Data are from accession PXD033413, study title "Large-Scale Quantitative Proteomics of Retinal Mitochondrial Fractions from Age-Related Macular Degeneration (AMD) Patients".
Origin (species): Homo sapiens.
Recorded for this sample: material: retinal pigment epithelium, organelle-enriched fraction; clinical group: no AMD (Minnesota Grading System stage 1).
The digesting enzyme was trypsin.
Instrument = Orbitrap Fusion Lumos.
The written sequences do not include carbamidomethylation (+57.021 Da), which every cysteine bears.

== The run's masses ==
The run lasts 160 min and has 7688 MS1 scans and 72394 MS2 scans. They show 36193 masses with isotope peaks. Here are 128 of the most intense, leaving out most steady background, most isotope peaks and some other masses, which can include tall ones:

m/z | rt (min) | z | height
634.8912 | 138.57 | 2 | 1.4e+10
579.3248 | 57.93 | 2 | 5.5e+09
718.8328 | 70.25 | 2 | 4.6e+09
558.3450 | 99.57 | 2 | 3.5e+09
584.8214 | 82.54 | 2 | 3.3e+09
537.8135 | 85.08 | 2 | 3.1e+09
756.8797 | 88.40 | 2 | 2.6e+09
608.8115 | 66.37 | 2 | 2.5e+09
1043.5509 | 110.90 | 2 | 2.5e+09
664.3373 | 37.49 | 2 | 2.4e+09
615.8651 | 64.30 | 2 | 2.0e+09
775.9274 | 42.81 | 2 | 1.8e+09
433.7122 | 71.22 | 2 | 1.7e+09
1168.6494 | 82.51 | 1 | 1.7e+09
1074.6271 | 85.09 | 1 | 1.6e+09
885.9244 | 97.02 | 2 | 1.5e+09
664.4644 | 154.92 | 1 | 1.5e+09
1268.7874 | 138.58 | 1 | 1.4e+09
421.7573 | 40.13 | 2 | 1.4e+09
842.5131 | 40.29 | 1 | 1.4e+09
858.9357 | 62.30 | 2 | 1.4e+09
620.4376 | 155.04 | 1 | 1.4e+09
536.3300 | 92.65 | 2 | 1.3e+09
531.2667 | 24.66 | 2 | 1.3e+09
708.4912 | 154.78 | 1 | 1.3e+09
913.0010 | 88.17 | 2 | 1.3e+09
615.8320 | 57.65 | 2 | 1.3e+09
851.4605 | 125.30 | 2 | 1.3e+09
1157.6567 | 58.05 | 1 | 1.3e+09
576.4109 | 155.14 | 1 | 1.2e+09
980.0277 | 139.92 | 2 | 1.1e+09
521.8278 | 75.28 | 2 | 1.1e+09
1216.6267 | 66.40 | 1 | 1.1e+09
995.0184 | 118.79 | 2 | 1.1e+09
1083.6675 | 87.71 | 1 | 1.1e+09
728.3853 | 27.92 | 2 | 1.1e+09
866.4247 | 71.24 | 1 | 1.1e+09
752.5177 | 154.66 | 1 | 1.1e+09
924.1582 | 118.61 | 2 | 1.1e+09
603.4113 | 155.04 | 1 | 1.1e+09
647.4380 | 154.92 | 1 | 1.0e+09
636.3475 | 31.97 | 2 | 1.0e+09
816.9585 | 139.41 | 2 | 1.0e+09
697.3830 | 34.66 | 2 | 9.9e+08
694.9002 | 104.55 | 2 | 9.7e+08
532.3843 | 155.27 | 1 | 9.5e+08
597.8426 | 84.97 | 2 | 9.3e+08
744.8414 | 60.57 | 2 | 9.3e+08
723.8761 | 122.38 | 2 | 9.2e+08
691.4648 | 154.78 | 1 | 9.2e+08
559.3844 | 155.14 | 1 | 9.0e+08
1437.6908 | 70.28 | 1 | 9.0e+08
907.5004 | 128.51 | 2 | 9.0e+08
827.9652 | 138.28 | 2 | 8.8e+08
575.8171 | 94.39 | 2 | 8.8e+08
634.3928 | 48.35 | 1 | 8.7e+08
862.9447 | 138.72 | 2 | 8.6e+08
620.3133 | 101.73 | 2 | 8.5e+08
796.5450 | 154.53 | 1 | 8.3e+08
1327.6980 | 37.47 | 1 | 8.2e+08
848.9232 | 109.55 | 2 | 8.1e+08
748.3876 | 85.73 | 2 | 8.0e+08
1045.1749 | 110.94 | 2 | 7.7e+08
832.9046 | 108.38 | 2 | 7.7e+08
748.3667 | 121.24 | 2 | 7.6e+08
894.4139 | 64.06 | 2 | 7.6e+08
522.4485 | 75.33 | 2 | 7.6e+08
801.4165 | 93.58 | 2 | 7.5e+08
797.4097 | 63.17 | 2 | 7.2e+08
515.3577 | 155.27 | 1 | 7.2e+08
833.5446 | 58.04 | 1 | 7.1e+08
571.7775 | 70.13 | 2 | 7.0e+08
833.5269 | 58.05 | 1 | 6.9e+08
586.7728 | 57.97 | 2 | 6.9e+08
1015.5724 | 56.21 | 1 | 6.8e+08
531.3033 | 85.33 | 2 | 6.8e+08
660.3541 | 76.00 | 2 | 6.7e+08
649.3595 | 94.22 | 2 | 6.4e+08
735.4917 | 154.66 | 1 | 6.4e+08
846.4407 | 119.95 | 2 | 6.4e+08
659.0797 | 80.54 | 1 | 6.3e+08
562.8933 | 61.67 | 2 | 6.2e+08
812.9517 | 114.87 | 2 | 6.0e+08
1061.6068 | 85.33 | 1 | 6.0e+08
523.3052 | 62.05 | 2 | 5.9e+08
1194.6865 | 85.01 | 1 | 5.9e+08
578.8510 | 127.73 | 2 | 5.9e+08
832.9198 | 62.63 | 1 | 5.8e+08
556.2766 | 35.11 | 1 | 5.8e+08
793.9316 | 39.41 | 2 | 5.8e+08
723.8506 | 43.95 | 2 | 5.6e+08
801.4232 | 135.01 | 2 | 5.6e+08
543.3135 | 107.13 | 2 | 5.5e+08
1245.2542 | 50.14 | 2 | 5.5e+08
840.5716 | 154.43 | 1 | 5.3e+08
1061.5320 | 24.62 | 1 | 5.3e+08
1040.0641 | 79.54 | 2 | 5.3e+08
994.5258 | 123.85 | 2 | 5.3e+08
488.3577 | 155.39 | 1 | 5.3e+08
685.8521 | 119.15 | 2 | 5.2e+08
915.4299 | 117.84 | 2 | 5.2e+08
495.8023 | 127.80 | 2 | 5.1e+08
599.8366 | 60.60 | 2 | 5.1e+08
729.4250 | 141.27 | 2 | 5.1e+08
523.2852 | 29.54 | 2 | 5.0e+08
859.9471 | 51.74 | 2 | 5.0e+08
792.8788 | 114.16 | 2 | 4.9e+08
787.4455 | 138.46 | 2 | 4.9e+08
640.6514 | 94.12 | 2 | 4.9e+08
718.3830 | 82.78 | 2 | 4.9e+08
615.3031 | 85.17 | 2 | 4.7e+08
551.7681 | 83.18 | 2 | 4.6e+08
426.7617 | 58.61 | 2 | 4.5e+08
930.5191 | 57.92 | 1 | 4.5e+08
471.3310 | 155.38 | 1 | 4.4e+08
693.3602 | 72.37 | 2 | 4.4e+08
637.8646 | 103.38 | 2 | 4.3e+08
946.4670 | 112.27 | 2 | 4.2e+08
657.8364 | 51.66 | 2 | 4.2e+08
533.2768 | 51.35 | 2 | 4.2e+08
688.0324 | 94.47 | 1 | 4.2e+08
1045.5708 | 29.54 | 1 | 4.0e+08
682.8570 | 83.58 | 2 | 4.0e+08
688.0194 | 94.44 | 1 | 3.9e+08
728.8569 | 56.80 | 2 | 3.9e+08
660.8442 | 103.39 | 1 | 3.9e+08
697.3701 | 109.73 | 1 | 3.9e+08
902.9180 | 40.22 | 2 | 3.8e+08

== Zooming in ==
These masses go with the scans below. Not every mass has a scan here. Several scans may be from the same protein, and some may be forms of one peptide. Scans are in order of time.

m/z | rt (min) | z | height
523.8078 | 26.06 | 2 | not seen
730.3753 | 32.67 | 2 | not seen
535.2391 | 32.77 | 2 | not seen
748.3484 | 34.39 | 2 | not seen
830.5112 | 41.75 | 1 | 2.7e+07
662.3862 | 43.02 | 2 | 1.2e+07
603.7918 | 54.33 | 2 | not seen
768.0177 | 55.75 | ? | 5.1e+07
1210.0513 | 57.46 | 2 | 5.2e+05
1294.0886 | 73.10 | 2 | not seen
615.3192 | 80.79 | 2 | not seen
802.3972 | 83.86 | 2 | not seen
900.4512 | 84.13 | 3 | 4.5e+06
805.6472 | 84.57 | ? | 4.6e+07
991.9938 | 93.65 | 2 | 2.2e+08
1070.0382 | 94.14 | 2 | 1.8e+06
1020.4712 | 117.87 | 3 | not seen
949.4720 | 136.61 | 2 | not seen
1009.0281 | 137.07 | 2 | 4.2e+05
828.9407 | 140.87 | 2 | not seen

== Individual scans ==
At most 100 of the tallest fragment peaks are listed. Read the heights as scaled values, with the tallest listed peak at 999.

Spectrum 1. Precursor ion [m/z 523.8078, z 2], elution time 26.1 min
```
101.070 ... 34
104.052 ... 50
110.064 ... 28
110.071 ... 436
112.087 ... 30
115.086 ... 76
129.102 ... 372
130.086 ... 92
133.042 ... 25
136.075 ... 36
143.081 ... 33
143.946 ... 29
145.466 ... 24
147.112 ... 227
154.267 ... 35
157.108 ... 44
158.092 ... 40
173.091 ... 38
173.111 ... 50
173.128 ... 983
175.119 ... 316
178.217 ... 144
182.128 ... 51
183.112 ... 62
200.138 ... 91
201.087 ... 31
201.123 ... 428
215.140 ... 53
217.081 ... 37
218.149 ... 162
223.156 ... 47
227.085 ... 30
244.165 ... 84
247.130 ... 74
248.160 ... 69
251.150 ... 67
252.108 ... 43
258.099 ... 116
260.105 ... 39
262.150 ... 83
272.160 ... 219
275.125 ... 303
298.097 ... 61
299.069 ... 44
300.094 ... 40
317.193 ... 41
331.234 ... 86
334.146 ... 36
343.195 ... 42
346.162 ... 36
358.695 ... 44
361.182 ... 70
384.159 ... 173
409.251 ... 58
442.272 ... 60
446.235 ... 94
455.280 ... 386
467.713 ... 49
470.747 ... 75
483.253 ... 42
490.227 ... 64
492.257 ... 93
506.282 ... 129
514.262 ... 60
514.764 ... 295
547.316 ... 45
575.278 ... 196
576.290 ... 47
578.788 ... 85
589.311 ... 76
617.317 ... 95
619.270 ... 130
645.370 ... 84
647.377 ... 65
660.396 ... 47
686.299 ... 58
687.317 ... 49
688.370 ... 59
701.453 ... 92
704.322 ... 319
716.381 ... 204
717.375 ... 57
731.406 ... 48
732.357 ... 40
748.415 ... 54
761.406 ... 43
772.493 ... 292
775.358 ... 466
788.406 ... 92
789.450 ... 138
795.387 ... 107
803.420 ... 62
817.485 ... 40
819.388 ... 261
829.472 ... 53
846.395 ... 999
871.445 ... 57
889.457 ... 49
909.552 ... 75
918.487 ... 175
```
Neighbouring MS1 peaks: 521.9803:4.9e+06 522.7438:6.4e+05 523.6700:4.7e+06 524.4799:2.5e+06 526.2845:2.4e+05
Assignments: y1+ +K at 147.112, y2+ +A at 218.149, y3+ +L at 331.234, y7+ at 701.453, y8+ +A at 772.493, y9+ +H at 909.552, y9++ at 455.280, b2+ +HH at 275.125, b3+ +A at 346.162, b6+ +ISA at 617.317, b7+ +V at 716.381, b7++ at 358.695, b8+ +L at 829.472, y1-H2O+ at 129.102, y1-NH3+ at 130.086, y2-H2O+ at 200.138, y2-NH3+ at 201.123, a2+ at 247.130, internal AIS at 272.160, internal AISA at 343.195, immonium H at 110.071
Top hit: HHAISAVLAK - confident

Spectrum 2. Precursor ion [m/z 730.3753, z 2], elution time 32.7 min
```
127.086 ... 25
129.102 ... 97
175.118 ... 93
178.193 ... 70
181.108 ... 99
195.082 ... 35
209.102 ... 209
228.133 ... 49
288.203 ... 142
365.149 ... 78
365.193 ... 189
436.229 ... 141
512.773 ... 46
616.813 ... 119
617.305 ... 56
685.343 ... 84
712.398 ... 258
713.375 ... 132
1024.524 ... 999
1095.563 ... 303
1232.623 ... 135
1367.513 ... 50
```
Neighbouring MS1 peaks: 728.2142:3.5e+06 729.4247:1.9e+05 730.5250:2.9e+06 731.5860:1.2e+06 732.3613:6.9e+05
Assignments: y1+ +R at 175.118, y6+ at 685.343, y9+ +PLE at 1024.524, y10+ +A at 1095.563, y11+ +H at 1232.623, y11++ at 616.813, b2+ +VQ at 228.133, b3+ +H at 365.193, b4+ +A at 436.229, internal HA-CO at 181.108, internal HA at 209.102
Top hit: VQHAPLEMGPQPR - fairly confident

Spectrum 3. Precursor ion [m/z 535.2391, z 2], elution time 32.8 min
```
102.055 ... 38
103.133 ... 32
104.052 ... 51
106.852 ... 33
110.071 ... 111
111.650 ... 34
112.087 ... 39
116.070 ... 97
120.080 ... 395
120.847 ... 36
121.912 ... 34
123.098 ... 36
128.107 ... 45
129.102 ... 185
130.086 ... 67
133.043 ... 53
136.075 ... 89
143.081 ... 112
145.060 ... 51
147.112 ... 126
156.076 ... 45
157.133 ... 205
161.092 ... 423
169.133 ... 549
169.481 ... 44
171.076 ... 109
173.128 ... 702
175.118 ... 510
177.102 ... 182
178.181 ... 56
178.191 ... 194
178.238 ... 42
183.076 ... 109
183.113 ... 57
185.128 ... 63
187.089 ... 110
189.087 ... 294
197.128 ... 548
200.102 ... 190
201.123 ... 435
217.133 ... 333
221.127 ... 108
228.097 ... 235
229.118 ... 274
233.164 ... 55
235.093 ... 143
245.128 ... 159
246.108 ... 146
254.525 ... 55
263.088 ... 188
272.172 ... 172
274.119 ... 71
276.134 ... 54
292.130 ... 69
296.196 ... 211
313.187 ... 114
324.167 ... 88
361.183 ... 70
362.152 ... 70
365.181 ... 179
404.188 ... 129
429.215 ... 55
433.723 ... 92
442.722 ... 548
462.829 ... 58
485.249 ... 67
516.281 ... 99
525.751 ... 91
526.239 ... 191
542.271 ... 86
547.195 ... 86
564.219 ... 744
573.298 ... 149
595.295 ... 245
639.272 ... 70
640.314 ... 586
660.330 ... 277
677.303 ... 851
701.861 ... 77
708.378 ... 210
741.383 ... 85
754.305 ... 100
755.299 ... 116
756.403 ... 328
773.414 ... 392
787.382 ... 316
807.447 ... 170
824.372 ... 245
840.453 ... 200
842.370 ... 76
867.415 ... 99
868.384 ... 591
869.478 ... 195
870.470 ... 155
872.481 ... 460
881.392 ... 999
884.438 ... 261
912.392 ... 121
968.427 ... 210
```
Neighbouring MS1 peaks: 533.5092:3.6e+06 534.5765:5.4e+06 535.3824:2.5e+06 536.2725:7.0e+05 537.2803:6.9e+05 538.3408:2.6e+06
Assignments: y1+ +R at 175.118, y3+ +ND at 404.188, y4+ +C at 564.219, y5+ +L at 677.303, y6+ +F at 824.372, y7+ +G at 881.392, y8+ +S at 968.427, b2+ +TS at 189.087, b3+ +G at 246.108, y4-NH3+ at 547.195, b2-H2O+ at 171.076, b3-H2O+ at 228.097, a2+ at 161.092, p-H2O++ at 526.239, internal SGF-H2O at 274.119, internal SGF at 292.130, immonium R-NH3 at 112.087, immonium F at 120.080, immonium C(cam) at 133.043
Top hit: TSGFLCNDR - confident

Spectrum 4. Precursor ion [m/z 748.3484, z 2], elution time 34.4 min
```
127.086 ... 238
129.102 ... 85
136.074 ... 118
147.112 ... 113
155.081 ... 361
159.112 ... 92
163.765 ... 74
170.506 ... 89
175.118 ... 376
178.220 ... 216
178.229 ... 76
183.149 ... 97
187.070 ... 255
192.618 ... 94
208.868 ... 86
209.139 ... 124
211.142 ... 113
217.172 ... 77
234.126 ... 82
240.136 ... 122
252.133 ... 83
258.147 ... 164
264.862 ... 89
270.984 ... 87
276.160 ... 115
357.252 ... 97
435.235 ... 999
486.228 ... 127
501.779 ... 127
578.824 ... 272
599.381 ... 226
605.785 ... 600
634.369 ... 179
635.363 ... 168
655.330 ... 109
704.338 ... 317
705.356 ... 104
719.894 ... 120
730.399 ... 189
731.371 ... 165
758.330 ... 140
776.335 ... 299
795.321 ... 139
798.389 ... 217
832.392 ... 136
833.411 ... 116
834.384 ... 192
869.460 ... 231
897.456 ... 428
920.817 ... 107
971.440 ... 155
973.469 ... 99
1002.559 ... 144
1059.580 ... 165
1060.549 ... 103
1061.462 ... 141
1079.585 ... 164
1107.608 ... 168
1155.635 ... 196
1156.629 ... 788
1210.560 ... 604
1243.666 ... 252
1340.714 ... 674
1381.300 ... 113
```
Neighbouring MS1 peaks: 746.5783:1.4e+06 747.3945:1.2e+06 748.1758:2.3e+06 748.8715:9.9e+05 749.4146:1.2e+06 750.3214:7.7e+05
Assignments: y1+ +R at 175.118, y3+ +PY at 435.235, y6+ +GPD at 704.338, y7+ +Q at 832.392, y11+ at 1210.560, y11++ at 605.785, b2+ +GE at 187.070, b11+ at 1061.462, a3+ at 258.147, immonium Y at 136.074
Top hit: GEVPGSHQGPDPYR - leaning

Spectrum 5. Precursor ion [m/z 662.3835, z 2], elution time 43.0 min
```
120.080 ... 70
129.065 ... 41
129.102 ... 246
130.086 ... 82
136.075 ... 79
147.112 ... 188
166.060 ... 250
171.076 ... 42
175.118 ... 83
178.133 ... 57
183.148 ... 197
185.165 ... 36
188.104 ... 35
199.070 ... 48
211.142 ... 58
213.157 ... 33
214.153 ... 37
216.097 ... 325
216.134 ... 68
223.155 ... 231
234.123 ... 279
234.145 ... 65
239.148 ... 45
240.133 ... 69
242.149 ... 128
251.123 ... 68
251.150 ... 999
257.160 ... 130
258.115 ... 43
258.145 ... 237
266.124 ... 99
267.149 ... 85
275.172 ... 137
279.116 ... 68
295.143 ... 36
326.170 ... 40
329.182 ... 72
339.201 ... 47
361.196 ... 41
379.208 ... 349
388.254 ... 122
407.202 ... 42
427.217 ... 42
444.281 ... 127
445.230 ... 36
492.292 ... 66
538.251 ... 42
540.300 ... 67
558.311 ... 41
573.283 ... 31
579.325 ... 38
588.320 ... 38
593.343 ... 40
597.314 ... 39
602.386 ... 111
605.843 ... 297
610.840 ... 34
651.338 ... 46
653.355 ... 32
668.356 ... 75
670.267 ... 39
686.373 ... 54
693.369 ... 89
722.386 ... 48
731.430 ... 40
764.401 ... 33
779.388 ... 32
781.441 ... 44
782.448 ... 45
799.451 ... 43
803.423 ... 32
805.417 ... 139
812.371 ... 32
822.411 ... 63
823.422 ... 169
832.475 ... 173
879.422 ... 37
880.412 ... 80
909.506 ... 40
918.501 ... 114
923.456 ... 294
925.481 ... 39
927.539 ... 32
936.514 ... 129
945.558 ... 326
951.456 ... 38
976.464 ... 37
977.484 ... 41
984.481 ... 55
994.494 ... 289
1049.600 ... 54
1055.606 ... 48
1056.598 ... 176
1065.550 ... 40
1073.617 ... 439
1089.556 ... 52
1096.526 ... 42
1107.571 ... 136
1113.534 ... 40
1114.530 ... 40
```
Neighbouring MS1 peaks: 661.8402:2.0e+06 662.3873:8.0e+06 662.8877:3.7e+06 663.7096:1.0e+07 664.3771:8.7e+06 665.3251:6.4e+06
Assignments: y1+ +K at 147.112, y2+ +Q at 275.172, y3+ +I at 388.254, y5+ +TL at 602.386, y6+ +E at 731.430, y7+ +T at 832.475, y8+ +L at 945.558, y9+ +Q at 1073.617, y10++ +H at 605.843, b2+ +LH at 251.150, b3+ +Q at 379.208, b4+ +L at 492.292, b5+ +T at 593.343, b6+ +E at 722.386, b7+ +T at 823.422, b8+ +L at 936.514, b9+ +I at 1049.600, y1-H2O+ at 129.102, y1-NH3+ at 130.086, y2-H2O+ at 257.160, y2-NH3+ at 258.145, y8-H2O+ at 927.539, y9-H2O+ at 1055.606, y9-NH3+ at 1056.598, b3-H2O+ at 361.196, b7-H2O+ at 805.417, b8-H2O+ at 918.501, a2+ at 223.155, internal QL-CO at 214.153, internal QL at 242.149, internal HQ at 266.124, internal LTET at 445.230
Top hit: LHQLTETLIQK - confident
Probably mixed in: TNLATENQYLR (2+, m/z 661.84): y1+ at 175.118, b2+ at 216.097, b3+ at 329.182, y4+ at 579.325, y5+ at 693.369, y6+ at 822.411, y7+ at 923.456, y8+ at 994.494, y9+ at 1107.571

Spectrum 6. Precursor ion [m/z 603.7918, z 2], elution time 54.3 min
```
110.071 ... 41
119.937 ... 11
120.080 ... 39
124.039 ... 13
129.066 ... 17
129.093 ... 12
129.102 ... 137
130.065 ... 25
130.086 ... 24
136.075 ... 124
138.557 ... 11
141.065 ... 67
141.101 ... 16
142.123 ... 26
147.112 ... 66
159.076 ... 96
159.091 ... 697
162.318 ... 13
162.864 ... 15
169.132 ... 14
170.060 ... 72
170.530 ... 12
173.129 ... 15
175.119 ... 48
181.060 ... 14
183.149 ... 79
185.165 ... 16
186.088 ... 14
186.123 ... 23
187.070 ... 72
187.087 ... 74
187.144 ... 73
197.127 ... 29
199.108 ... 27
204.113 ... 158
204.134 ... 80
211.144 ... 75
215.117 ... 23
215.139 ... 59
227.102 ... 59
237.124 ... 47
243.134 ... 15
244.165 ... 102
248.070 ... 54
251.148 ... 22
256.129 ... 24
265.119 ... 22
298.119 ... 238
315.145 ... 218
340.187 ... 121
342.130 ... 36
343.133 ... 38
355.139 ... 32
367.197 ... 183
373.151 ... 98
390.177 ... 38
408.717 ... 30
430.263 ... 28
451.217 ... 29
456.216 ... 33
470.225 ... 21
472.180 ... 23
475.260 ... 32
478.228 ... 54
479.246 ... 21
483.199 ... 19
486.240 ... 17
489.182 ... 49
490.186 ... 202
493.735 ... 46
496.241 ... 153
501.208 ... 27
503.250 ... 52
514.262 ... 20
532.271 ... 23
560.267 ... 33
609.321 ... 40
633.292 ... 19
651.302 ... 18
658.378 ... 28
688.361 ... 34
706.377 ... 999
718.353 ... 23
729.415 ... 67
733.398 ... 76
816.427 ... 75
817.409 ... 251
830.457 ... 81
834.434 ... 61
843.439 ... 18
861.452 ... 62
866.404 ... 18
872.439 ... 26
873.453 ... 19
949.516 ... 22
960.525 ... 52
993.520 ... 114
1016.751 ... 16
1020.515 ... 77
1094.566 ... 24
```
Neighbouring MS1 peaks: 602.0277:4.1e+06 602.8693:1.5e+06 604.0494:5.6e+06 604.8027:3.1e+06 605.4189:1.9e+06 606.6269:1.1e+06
Assignments: y1+ +K at 147.112, y2+ +G at 204.134, y3+ +Y at 367.197, y4+ +E at 496.241, y5+ +I at 609.321, y6+ +P at 706.377, y7+ +Q at 834.434, y8+ +W at 1020.515, b2+ +GE at 187.070, b3+ +W at 373.151, b4+ +Q at 501.208, y1-H2O+ at 129.102, y1-NH3+ at 130.086, y2-H2O+ at 186.123, y4-H2O+ at 478.228, y6-H2O+ at 688.361, y7-H2O+ at 816.427, y7-NH3+ at 817.409, y7-H2O++ at 408.717, b3-H2O+ at 355.139, b4-H2O+ at 483.199, a2+ at 159.076, internal PI-CO at 183.149, internal PI at 211.144, internal IE-CO at 215.139, internal IE at 243.134, internal WQ at 315.145, internal PIE at 340.187, internal PIEY at 503.250, internal PIEYG at 560.267, immonium Y at 136.075, immonium W at 159.091
Top hit: GEWQPIEYGK - confident

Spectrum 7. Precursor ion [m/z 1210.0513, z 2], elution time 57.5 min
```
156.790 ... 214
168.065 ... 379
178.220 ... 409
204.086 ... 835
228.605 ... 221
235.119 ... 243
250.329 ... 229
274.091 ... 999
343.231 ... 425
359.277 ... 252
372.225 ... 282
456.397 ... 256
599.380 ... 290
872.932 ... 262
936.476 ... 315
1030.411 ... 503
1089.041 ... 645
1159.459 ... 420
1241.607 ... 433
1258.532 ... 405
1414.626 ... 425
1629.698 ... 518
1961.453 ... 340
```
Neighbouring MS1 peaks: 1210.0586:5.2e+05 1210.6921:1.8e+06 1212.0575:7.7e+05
Assignments: y8+ at 1030.411, y9+ +E at 1159.459, y10+ +V at 1258.532, y12+ +GV at 1414.626, y14+ +SQ at 1629.698
Top hit: LANYTNLSQGVVEHEEDEESR - fairly confident

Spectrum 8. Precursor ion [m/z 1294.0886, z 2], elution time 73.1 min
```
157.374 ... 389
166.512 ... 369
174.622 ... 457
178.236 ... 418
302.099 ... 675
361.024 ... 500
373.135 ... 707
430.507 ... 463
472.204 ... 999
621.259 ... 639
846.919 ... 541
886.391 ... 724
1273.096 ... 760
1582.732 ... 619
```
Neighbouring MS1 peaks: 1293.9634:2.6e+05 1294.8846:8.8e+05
Assignments: y8+ at 886.391, b3+ +DEG at 302.099, b4+ +A at 373.135, b5+ +V at 472.204
Top hit: DEGAVISQISDISN[Deamidated]RDGHATDEEK - tentative / DEGAVISQ[Deamidated]ISDISNRDGHATDEEK - doubtful

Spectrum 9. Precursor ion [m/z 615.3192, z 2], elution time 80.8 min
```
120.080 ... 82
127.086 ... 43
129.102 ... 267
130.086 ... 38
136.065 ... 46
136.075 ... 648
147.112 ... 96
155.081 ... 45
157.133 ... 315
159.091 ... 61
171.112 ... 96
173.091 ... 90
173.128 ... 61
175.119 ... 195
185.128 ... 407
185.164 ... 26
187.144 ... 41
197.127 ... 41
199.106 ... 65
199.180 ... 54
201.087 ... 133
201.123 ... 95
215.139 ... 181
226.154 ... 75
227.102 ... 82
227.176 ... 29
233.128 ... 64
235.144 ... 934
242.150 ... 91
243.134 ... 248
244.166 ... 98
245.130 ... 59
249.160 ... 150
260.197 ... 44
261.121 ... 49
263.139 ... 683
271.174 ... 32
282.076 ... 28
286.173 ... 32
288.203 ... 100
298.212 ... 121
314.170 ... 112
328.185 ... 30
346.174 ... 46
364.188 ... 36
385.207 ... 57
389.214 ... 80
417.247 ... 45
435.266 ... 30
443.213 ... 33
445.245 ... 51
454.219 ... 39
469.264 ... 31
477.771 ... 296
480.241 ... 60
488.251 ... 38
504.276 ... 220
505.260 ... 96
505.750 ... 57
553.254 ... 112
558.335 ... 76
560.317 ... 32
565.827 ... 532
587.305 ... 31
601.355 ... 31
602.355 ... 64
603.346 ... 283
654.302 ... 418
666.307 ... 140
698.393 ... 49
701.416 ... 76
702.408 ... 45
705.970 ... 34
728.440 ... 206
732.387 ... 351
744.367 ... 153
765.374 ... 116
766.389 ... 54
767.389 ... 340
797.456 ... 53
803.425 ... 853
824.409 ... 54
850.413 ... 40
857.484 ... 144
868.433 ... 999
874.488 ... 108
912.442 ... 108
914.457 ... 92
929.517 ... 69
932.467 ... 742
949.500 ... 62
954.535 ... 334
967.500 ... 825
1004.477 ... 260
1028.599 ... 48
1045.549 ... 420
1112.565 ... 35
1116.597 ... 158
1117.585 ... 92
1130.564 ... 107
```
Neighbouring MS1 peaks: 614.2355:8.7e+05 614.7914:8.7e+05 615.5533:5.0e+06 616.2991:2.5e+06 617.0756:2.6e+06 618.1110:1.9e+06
Assignments: y1+ +R at 175.119, y4+ +CAF at 553.254, y5+ +T at 654.302, y6+ +L at 767.389, y7+ +T at 868.433, y8+ +V at 967.500, y9+ +Y at 1130.564, b2+ +VY at 263.139, b2-H2O+ at 245.130, b4-H2O+ at 445.245, a2+ at 235.144, internal YVT-H2O at 346.174, internal YVT at 364.188, immonium F at 120.080, immonium Y at 136.075
Top hit: VYVTLTCAFR - confident
Probably mixed in: LALEAEVSELR (2+, m/z 615.34): b2+ at 185.128, y2+ at 288.203, b3+ at 298.212, y3+ at 417.247, y4+ at 504.276, y5+ at 603.346, y6+ at 732.387, y7+ at 803.425, y8+ at 932.467, y9+ at 1045.549

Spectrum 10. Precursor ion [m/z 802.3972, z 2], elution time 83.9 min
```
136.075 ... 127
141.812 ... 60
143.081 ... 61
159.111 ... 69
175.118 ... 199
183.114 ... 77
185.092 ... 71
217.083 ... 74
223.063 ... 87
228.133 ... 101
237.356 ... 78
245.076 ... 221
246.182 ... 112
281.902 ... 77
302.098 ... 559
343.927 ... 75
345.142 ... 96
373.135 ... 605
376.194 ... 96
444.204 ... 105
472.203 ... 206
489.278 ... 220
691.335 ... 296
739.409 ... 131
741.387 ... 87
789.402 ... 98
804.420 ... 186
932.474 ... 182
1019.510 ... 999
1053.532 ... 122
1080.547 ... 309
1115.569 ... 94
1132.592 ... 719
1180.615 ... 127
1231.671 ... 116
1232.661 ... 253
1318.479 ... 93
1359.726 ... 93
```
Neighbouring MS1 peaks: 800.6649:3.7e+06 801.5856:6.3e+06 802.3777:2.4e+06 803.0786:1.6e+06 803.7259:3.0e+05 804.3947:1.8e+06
Assignments: y1+ +R at 175.118, y3+ +SN at 376.194, y4+ +I at 489.278, y6+ +SD at 691.335, y7+ +I at 804.420, y8+ +Q at 932.474, y9+ +S at 1019.510, y10+ +I at 1132.592, y11+ +V at 1231.671, y13+ +GA at 1359.726, b2+ +DE at 245.076, b3+ +G at 302.098, b4+ +A at 373.135, b5+ +V at 472.203, y10-NH3+ at 1115.569, a2+ at 217.083, a4+ at 345.142, a5+ at 444.204, internal GAV at 228.133
Top hit: DEGAVISQISDISNR - confident

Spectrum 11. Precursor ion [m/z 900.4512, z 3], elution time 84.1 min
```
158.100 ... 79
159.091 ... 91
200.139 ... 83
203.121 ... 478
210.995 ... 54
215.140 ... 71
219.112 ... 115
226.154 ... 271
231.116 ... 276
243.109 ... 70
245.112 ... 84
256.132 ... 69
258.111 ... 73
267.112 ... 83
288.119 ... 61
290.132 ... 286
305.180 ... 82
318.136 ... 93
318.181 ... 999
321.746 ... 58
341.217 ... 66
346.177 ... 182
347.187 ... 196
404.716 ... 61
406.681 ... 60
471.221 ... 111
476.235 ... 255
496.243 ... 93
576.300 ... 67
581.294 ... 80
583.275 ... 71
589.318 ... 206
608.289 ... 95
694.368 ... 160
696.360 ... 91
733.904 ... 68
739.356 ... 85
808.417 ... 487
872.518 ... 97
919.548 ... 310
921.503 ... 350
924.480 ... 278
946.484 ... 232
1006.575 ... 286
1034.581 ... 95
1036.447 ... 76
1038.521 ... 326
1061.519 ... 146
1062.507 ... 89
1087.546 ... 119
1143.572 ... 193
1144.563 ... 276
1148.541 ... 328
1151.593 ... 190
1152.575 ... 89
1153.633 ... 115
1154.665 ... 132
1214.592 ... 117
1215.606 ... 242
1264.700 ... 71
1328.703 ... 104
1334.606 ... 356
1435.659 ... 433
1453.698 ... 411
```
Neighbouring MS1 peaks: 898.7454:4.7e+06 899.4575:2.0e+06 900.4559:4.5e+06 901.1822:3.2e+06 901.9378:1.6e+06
Assignments: y3+ +AEK at 347.187, y4+ +E at 476.235, y5+ +I at 589.318, y8+ +TQQ at 946.484, y9+ +D at 1061.519, y10+ +S at 1148.541, y12+ +GE at 1334.606, y13+ +T at 1435.659, b2+ +MV at 231.116, b8+ at 924.480, b9+ +N at 1038.521, b10+ +L at 1151.593, b10++ at 576.300, b11+ +L at 1264.700, a2+ at 203.121, internal TGE at 288.119, internal INL at 341.217, internal PKPEE at 581.294, internal PEEIN at 583.275, internal PEEINL at 696.360
Top hit: MVPKPEEINLLTGESDTQQIEAEK - confident

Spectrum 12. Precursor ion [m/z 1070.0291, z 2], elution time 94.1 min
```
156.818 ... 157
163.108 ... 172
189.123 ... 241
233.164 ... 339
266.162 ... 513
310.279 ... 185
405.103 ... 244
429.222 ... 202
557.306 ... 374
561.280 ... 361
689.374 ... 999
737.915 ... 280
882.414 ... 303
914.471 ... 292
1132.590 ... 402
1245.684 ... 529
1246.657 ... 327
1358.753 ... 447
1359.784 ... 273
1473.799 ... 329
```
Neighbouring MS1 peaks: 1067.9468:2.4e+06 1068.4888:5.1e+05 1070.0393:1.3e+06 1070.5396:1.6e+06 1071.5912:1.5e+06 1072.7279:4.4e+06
Assignments: y2+ +AV at 189.123, b4+ at 561.280, b5+ +K at 689.374, b9+ at 1132.590, b10+ +I at 1245.684, b11+ +L at 1358.753, b12+ +D at 1473.799, a2+ at 233.164, internal HK at 266.162, internal DEC at 405.103, internal YHK at 429.222, internal PQFAI at 557.306
Top hit: LFYHKPQFAILDECTSAV - fairly confident

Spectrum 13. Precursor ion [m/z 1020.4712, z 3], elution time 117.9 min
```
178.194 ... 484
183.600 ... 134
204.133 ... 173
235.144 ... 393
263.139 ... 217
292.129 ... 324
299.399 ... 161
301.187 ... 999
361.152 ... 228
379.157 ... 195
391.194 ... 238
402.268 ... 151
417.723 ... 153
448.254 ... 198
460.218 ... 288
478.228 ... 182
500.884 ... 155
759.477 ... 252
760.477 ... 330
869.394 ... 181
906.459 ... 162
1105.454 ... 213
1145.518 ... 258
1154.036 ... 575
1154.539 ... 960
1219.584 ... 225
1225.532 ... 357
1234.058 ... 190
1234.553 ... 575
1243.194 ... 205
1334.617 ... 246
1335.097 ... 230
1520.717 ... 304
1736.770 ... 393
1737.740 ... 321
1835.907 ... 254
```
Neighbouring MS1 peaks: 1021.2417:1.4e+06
Assignments: no ion series assigned
Top hit: unknown

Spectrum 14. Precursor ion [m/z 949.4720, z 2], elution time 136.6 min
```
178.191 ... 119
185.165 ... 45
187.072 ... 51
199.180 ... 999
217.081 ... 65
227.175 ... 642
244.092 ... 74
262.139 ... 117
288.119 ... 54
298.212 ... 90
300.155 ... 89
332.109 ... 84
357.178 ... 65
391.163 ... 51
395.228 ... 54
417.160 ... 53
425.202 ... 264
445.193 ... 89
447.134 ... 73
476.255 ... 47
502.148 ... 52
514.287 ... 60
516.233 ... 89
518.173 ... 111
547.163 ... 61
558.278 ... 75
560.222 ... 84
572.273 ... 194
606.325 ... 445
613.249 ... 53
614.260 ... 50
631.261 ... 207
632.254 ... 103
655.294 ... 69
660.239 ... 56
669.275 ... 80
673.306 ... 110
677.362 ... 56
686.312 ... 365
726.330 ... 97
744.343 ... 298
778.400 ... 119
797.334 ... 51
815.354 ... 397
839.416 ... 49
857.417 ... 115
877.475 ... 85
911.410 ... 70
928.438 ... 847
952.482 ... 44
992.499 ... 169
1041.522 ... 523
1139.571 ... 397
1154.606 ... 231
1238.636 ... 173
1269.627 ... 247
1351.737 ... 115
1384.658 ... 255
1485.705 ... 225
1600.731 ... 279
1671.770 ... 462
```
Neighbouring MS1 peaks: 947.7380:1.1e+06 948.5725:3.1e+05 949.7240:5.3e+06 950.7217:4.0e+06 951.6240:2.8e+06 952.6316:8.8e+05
Assignments: y2+ +DK at 262.139, y3+ +Y at 425.202, y4+ +F at 572.273, y5+ +N at 686.312, y6+ +E at 815.354, y7+ +L at 928.438, y8+ +I at 1041.522, y9+ +L at 1154.606, y10+ +D at 1269.627, y11+ +D at 1384.658, y12+ +T at 1485.705, y13+ +D at 1600.731, y14+ +A at 1671.770, b2+ +LL at 227.175, b3+ +A at 298.212, b5+ +DT at 514.287, b7+ +DD at 744.343, b8+ +L at 857.417, y7-NH3+ at 911.410, b4-H2O+ at 395.228, b7-H2O+ at 726.330, b8-H2O+ at 839.416, a2+ at 199.180, internal AD at 187.072, internal DT at 217.081, internal EN at 244.092, internal ADT at 288.119, internal LAD at 300.155, internal DTD at 332.109, internal LEN at 357.178, internal ENF at 391.163, internal TDDL at 445.193, internal DTDD at 447.134
Top hit: LLADTDDLILENFYDK - confident

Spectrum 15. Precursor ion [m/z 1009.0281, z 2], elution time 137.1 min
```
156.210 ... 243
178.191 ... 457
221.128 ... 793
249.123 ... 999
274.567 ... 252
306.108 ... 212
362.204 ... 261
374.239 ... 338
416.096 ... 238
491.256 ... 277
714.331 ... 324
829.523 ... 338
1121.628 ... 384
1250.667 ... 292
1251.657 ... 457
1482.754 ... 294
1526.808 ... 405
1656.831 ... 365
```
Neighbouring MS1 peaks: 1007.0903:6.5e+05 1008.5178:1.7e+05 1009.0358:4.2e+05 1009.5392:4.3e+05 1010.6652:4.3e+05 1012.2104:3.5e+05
Assignments: y3+ +NIK at 374.239, y7+ at 829.523, y9+ +YE at 1121.628, y10+ +E at 1250.667, y12+ +YL at 1526.808, b2+ +TF at 249.123, b3+ +L at 362.204, b4+ +E at 491.256, a2+ at 221.128
Top hit: TFLEYLEYEKDVLNIK - fairly confident

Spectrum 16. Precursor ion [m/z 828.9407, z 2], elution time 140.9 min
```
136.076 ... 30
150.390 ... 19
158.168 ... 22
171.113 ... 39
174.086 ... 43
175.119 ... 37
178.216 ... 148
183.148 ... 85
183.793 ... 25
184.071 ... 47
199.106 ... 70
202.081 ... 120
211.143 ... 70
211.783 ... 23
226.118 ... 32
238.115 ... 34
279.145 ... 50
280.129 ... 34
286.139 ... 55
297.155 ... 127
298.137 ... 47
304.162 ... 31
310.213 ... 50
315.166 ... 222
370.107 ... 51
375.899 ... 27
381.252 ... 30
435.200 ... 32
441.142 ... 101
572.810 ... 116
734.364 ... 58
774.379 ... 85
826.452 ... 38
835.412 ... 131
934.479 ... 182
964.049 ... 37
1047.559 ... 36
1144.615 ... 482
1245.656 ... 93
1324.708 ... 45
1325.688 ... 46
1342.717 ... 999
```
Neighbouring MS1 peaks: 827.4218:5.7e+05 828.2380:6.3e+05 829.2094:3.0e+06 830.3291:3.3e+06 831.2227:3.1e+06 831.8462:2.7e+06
Assignments: y1+ +R at 175.119, y2+ +E at 304.162, y3+ +M at 435.200, y5+ +WL at 734.364, y6+ +T at 835.412, y7+ +V at 934.479, y8+ +I at 1047.559, y9+ +P at 1144.615, y9++ at 572.810, y10+ +T at 1245.656, y11+ +P at 1342.717, b2+ +NS at 202.081, b3+ +L at 315.166, y11-H2O+ at 1324.708, y11-NH3+ at 1325.688, b2-H2O+ at 184.071, b3-H2O+ at 297.155, b3-NH3+ at 298.137, a2+ at 174.086, internal PT-CO at 171.113, internal LP-CO at 183.148, internal PT at 199.106, internal LP at 211.143, internal PIV at 310.213
Top hit: NSLPTPIVTWLMER - confident

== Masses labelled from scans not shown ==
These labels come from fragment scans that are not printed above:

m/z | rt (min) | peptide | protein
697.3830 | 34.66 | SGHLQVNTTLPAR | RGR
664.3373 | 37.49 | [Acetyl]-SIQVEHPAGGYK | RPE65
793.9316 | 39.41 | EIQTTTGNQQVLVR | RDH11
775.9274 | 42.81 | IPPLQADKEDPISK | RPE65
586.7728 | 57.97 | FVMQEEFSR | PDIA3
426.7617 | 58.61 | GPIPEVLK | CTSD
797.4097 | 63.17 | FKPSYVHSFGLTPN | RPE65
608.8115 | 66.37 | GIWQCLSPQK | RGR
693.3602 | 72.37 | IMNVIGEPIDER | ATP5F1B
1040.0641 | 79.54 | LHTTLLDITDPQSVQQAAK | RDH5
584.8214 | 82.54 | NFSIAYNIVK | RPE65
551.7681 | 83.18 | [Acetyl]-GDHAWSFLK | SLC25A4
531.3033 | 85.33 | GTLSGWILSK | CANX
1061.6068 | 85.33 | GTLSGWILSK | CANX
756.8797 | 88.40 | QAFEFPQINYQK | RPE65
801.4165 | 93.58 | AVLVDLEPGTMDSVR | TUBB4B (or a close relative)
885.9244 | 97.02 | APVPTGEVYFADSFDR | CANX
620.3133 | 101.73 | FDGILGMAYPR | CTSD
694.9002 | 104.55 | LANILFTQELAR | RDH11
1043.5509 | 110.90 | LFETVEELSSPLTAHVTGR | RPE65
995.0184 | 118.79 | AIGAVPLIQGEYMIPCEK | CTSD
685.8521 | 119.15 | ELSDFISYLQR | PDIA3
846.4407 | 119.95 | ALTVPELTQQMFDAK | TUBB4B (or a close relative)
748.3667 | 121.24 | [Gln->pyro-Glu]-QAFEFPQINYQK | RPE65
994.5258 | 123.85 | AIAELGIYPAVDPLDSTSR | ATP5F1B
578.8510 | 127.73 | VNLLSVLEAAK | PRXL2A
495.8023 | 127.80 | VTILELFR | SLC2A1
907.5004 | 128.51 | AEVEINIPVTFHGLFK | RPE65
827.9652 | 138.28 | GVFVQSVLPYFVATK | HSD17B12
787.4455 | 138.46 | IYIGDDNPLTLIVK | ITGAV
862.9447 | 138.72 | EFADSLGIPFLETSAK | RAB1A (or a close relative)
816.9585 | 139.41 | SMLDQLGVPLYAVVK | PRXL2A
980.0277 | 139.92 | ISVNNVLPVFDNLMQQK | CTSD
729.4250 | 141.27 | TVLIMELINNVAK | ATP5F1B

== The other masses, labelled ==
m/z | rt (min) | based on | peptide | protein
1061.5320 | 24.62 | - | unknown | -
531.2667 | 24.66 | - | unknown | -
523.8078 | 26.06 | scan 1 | HHAISAVLAK | CLGN
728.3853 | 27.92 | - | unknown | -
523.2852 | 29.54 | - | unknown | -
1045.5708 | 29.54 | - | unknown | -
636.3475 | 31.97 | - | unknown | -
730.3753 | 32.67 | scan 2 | VQHAPLEMGPQPR | SAG
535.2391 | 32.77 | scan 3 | TSGFLCNDR | ITGB4
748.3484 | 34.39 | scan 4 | GEVPGSHQGPDPYR (uncertain) | TMEM205, if the peptide is right
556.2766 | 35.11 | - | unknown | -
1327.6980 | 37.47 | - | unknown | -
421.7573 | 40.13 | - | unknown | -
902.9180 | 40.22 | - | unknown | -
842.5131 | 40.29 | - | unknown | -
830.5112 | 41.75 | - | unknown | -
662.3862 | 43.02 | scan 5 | LHQLTETLIQK | GOLGA5
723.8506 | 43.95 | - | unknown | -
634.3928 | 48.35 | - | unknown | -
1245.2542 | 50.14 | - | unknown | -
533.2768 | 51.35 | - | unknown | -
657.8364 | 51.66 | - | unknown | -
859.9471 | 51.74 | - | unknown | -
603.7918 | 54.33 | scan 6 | GEWQPIEYGK | FADS2
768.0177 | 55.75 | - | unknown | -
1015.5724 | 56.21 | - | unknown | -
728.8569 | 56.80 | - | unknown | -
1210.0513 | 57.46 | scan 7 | LANYTNLSQGVVEHEEDEESR | SLC12A7
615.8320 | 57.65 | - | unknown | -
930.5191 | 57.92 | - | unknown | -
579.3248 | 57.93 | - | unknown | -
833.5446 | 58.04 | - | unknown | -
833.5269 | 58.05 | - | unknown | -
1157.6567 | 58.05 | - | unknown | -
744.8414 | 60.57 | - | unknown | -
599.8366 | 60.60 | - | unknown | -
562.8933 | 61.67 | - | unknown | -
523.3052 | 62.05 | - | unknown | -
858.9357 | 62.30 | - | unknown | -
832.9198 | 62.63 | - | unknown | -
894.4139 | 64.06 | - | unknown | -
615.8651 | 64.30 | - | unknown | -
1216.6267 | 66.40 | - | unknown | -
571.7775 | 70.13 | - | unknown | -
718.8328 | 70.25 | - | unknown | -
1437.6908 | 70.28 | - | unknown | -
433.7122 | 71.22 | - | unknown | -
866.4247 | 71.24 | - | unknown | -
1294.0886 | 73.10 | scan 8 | DEGAVISQISDISN[Deamidated]RDGHATDEEK (only a guess) | TACC1, if the peptide is right
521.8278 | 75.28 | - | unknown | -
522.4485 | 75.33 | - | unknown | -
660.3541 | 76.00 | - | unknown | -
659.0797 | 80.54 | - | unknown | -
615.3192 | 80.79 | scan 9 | VYVTLTCAFR | SAG (or a close relative)
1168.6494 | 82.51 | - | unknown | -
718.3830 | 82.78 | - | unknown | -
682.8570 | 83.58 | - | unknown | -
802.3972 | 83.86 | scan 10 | DEGAVISQISDISNR | TACC1
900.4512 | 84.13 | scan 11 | MVPKPEEINLLTGESDTQQIEAEK | CLPTM1L
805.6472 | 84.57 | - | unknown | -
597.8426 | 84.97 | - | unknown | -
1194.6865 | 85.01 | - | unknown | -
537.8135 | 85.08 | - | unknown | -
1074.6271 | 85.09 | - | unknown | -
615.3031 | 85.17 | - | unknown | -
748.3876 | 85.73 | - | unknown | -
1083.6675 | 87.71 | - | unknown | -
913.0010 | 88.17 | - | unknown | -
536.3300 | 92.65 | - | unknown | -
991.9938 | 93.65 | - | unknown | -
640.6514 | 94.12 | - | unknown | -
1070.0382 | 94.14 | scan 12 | LFYHKPQFAILDECTSAV | ABCD3
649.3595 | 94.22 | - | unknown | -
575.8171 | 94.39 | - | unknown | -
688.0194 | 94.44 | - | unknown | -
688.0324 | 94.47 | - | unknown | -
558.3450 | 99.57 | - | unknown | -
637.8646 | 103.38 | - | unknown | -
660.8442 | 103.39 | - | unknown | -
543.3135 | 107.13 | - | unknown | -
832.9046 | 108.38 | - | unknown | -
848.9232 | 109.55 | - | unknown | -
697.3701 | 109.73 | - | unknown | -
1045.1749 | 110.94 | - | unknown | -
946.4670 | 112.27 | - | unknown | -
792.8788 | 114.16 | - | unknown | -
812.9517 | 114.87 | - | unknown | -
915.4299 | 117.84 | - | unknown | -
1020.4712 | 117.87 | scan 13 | unknown | -
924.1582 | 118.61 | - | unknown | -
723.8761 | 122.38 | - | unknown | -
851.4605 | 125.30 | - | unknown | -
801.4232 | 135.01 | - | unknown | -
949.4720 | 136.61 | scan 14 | LLADTDDLILENFYDK | CLGN
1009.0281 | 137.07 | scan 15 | TFLEYLEYEKDVLNIK | RAB3GAP2
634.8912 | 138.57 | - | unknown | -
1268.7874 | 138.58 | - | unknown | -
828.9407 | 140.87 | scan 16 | NSLPTPIVTWLMER | FMO1
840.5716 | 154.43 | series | probably an ethoxylated polymer, in a series with steps of C2H4O | -
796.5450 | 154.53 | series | probably an ethoxylated polymer, in a series with steps of C2H4O | -
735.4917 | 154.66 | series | probably an ethoxylated polymer, in a series with steps of C2H4O | -
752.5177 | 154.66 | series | probably an ethoxylated polymer, in a series with steps of C2H4O | -
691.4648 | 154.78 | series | probably an ethoxylated polymer, in a series with steps of C2H4O | -
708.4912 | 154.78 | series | probably an ethoxylated polymer, in a series with steps of C2H4O | -
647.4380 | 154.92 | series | probably an ethoxylated polymer, in a series with steps of C2H4O | -
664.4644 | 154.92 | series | probably an ethoxylated polymer, in a series with steps of C2H4O | -
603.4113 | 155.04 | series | probably an ethoxylated polymer, in a series with steps of C2H4O | -
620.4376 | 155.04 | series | probably an ethoxylated polymer, in a series with steps of C2H4O | -
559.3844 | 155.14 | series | probably an ethoxylated polymer, in a series with steps of C2H4O | -
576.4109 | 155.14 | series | probably an ethoxylated polymer, in a series with steps of C2H4O | -
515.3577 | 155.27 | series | probably an ethoxylated polymer, in a series with steps of C2H4O | -
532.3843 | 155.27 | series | probably an ethoxylated polymer, in a series with steps of C2H4O | -
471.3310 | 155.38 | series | probably an ethoxylated polymer, in a series with steps of C2H4O | -
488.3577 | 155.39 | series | probably an ethoxylated polymer, in a series with steps of C2H4O | -

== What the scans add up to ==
- Scans 1 and 14: 2 peptides of Calmegin (CLGN, O14967). These scans cover residues 119-128 and 158-173 of its 610 residues.
- Scans 2 and 9: 2 peptides of S-arrestin (SAG, P10523). These scans cover residues 61-70 and 181-193 of its 405 residues. 1 of the peptides could also come from a close relative.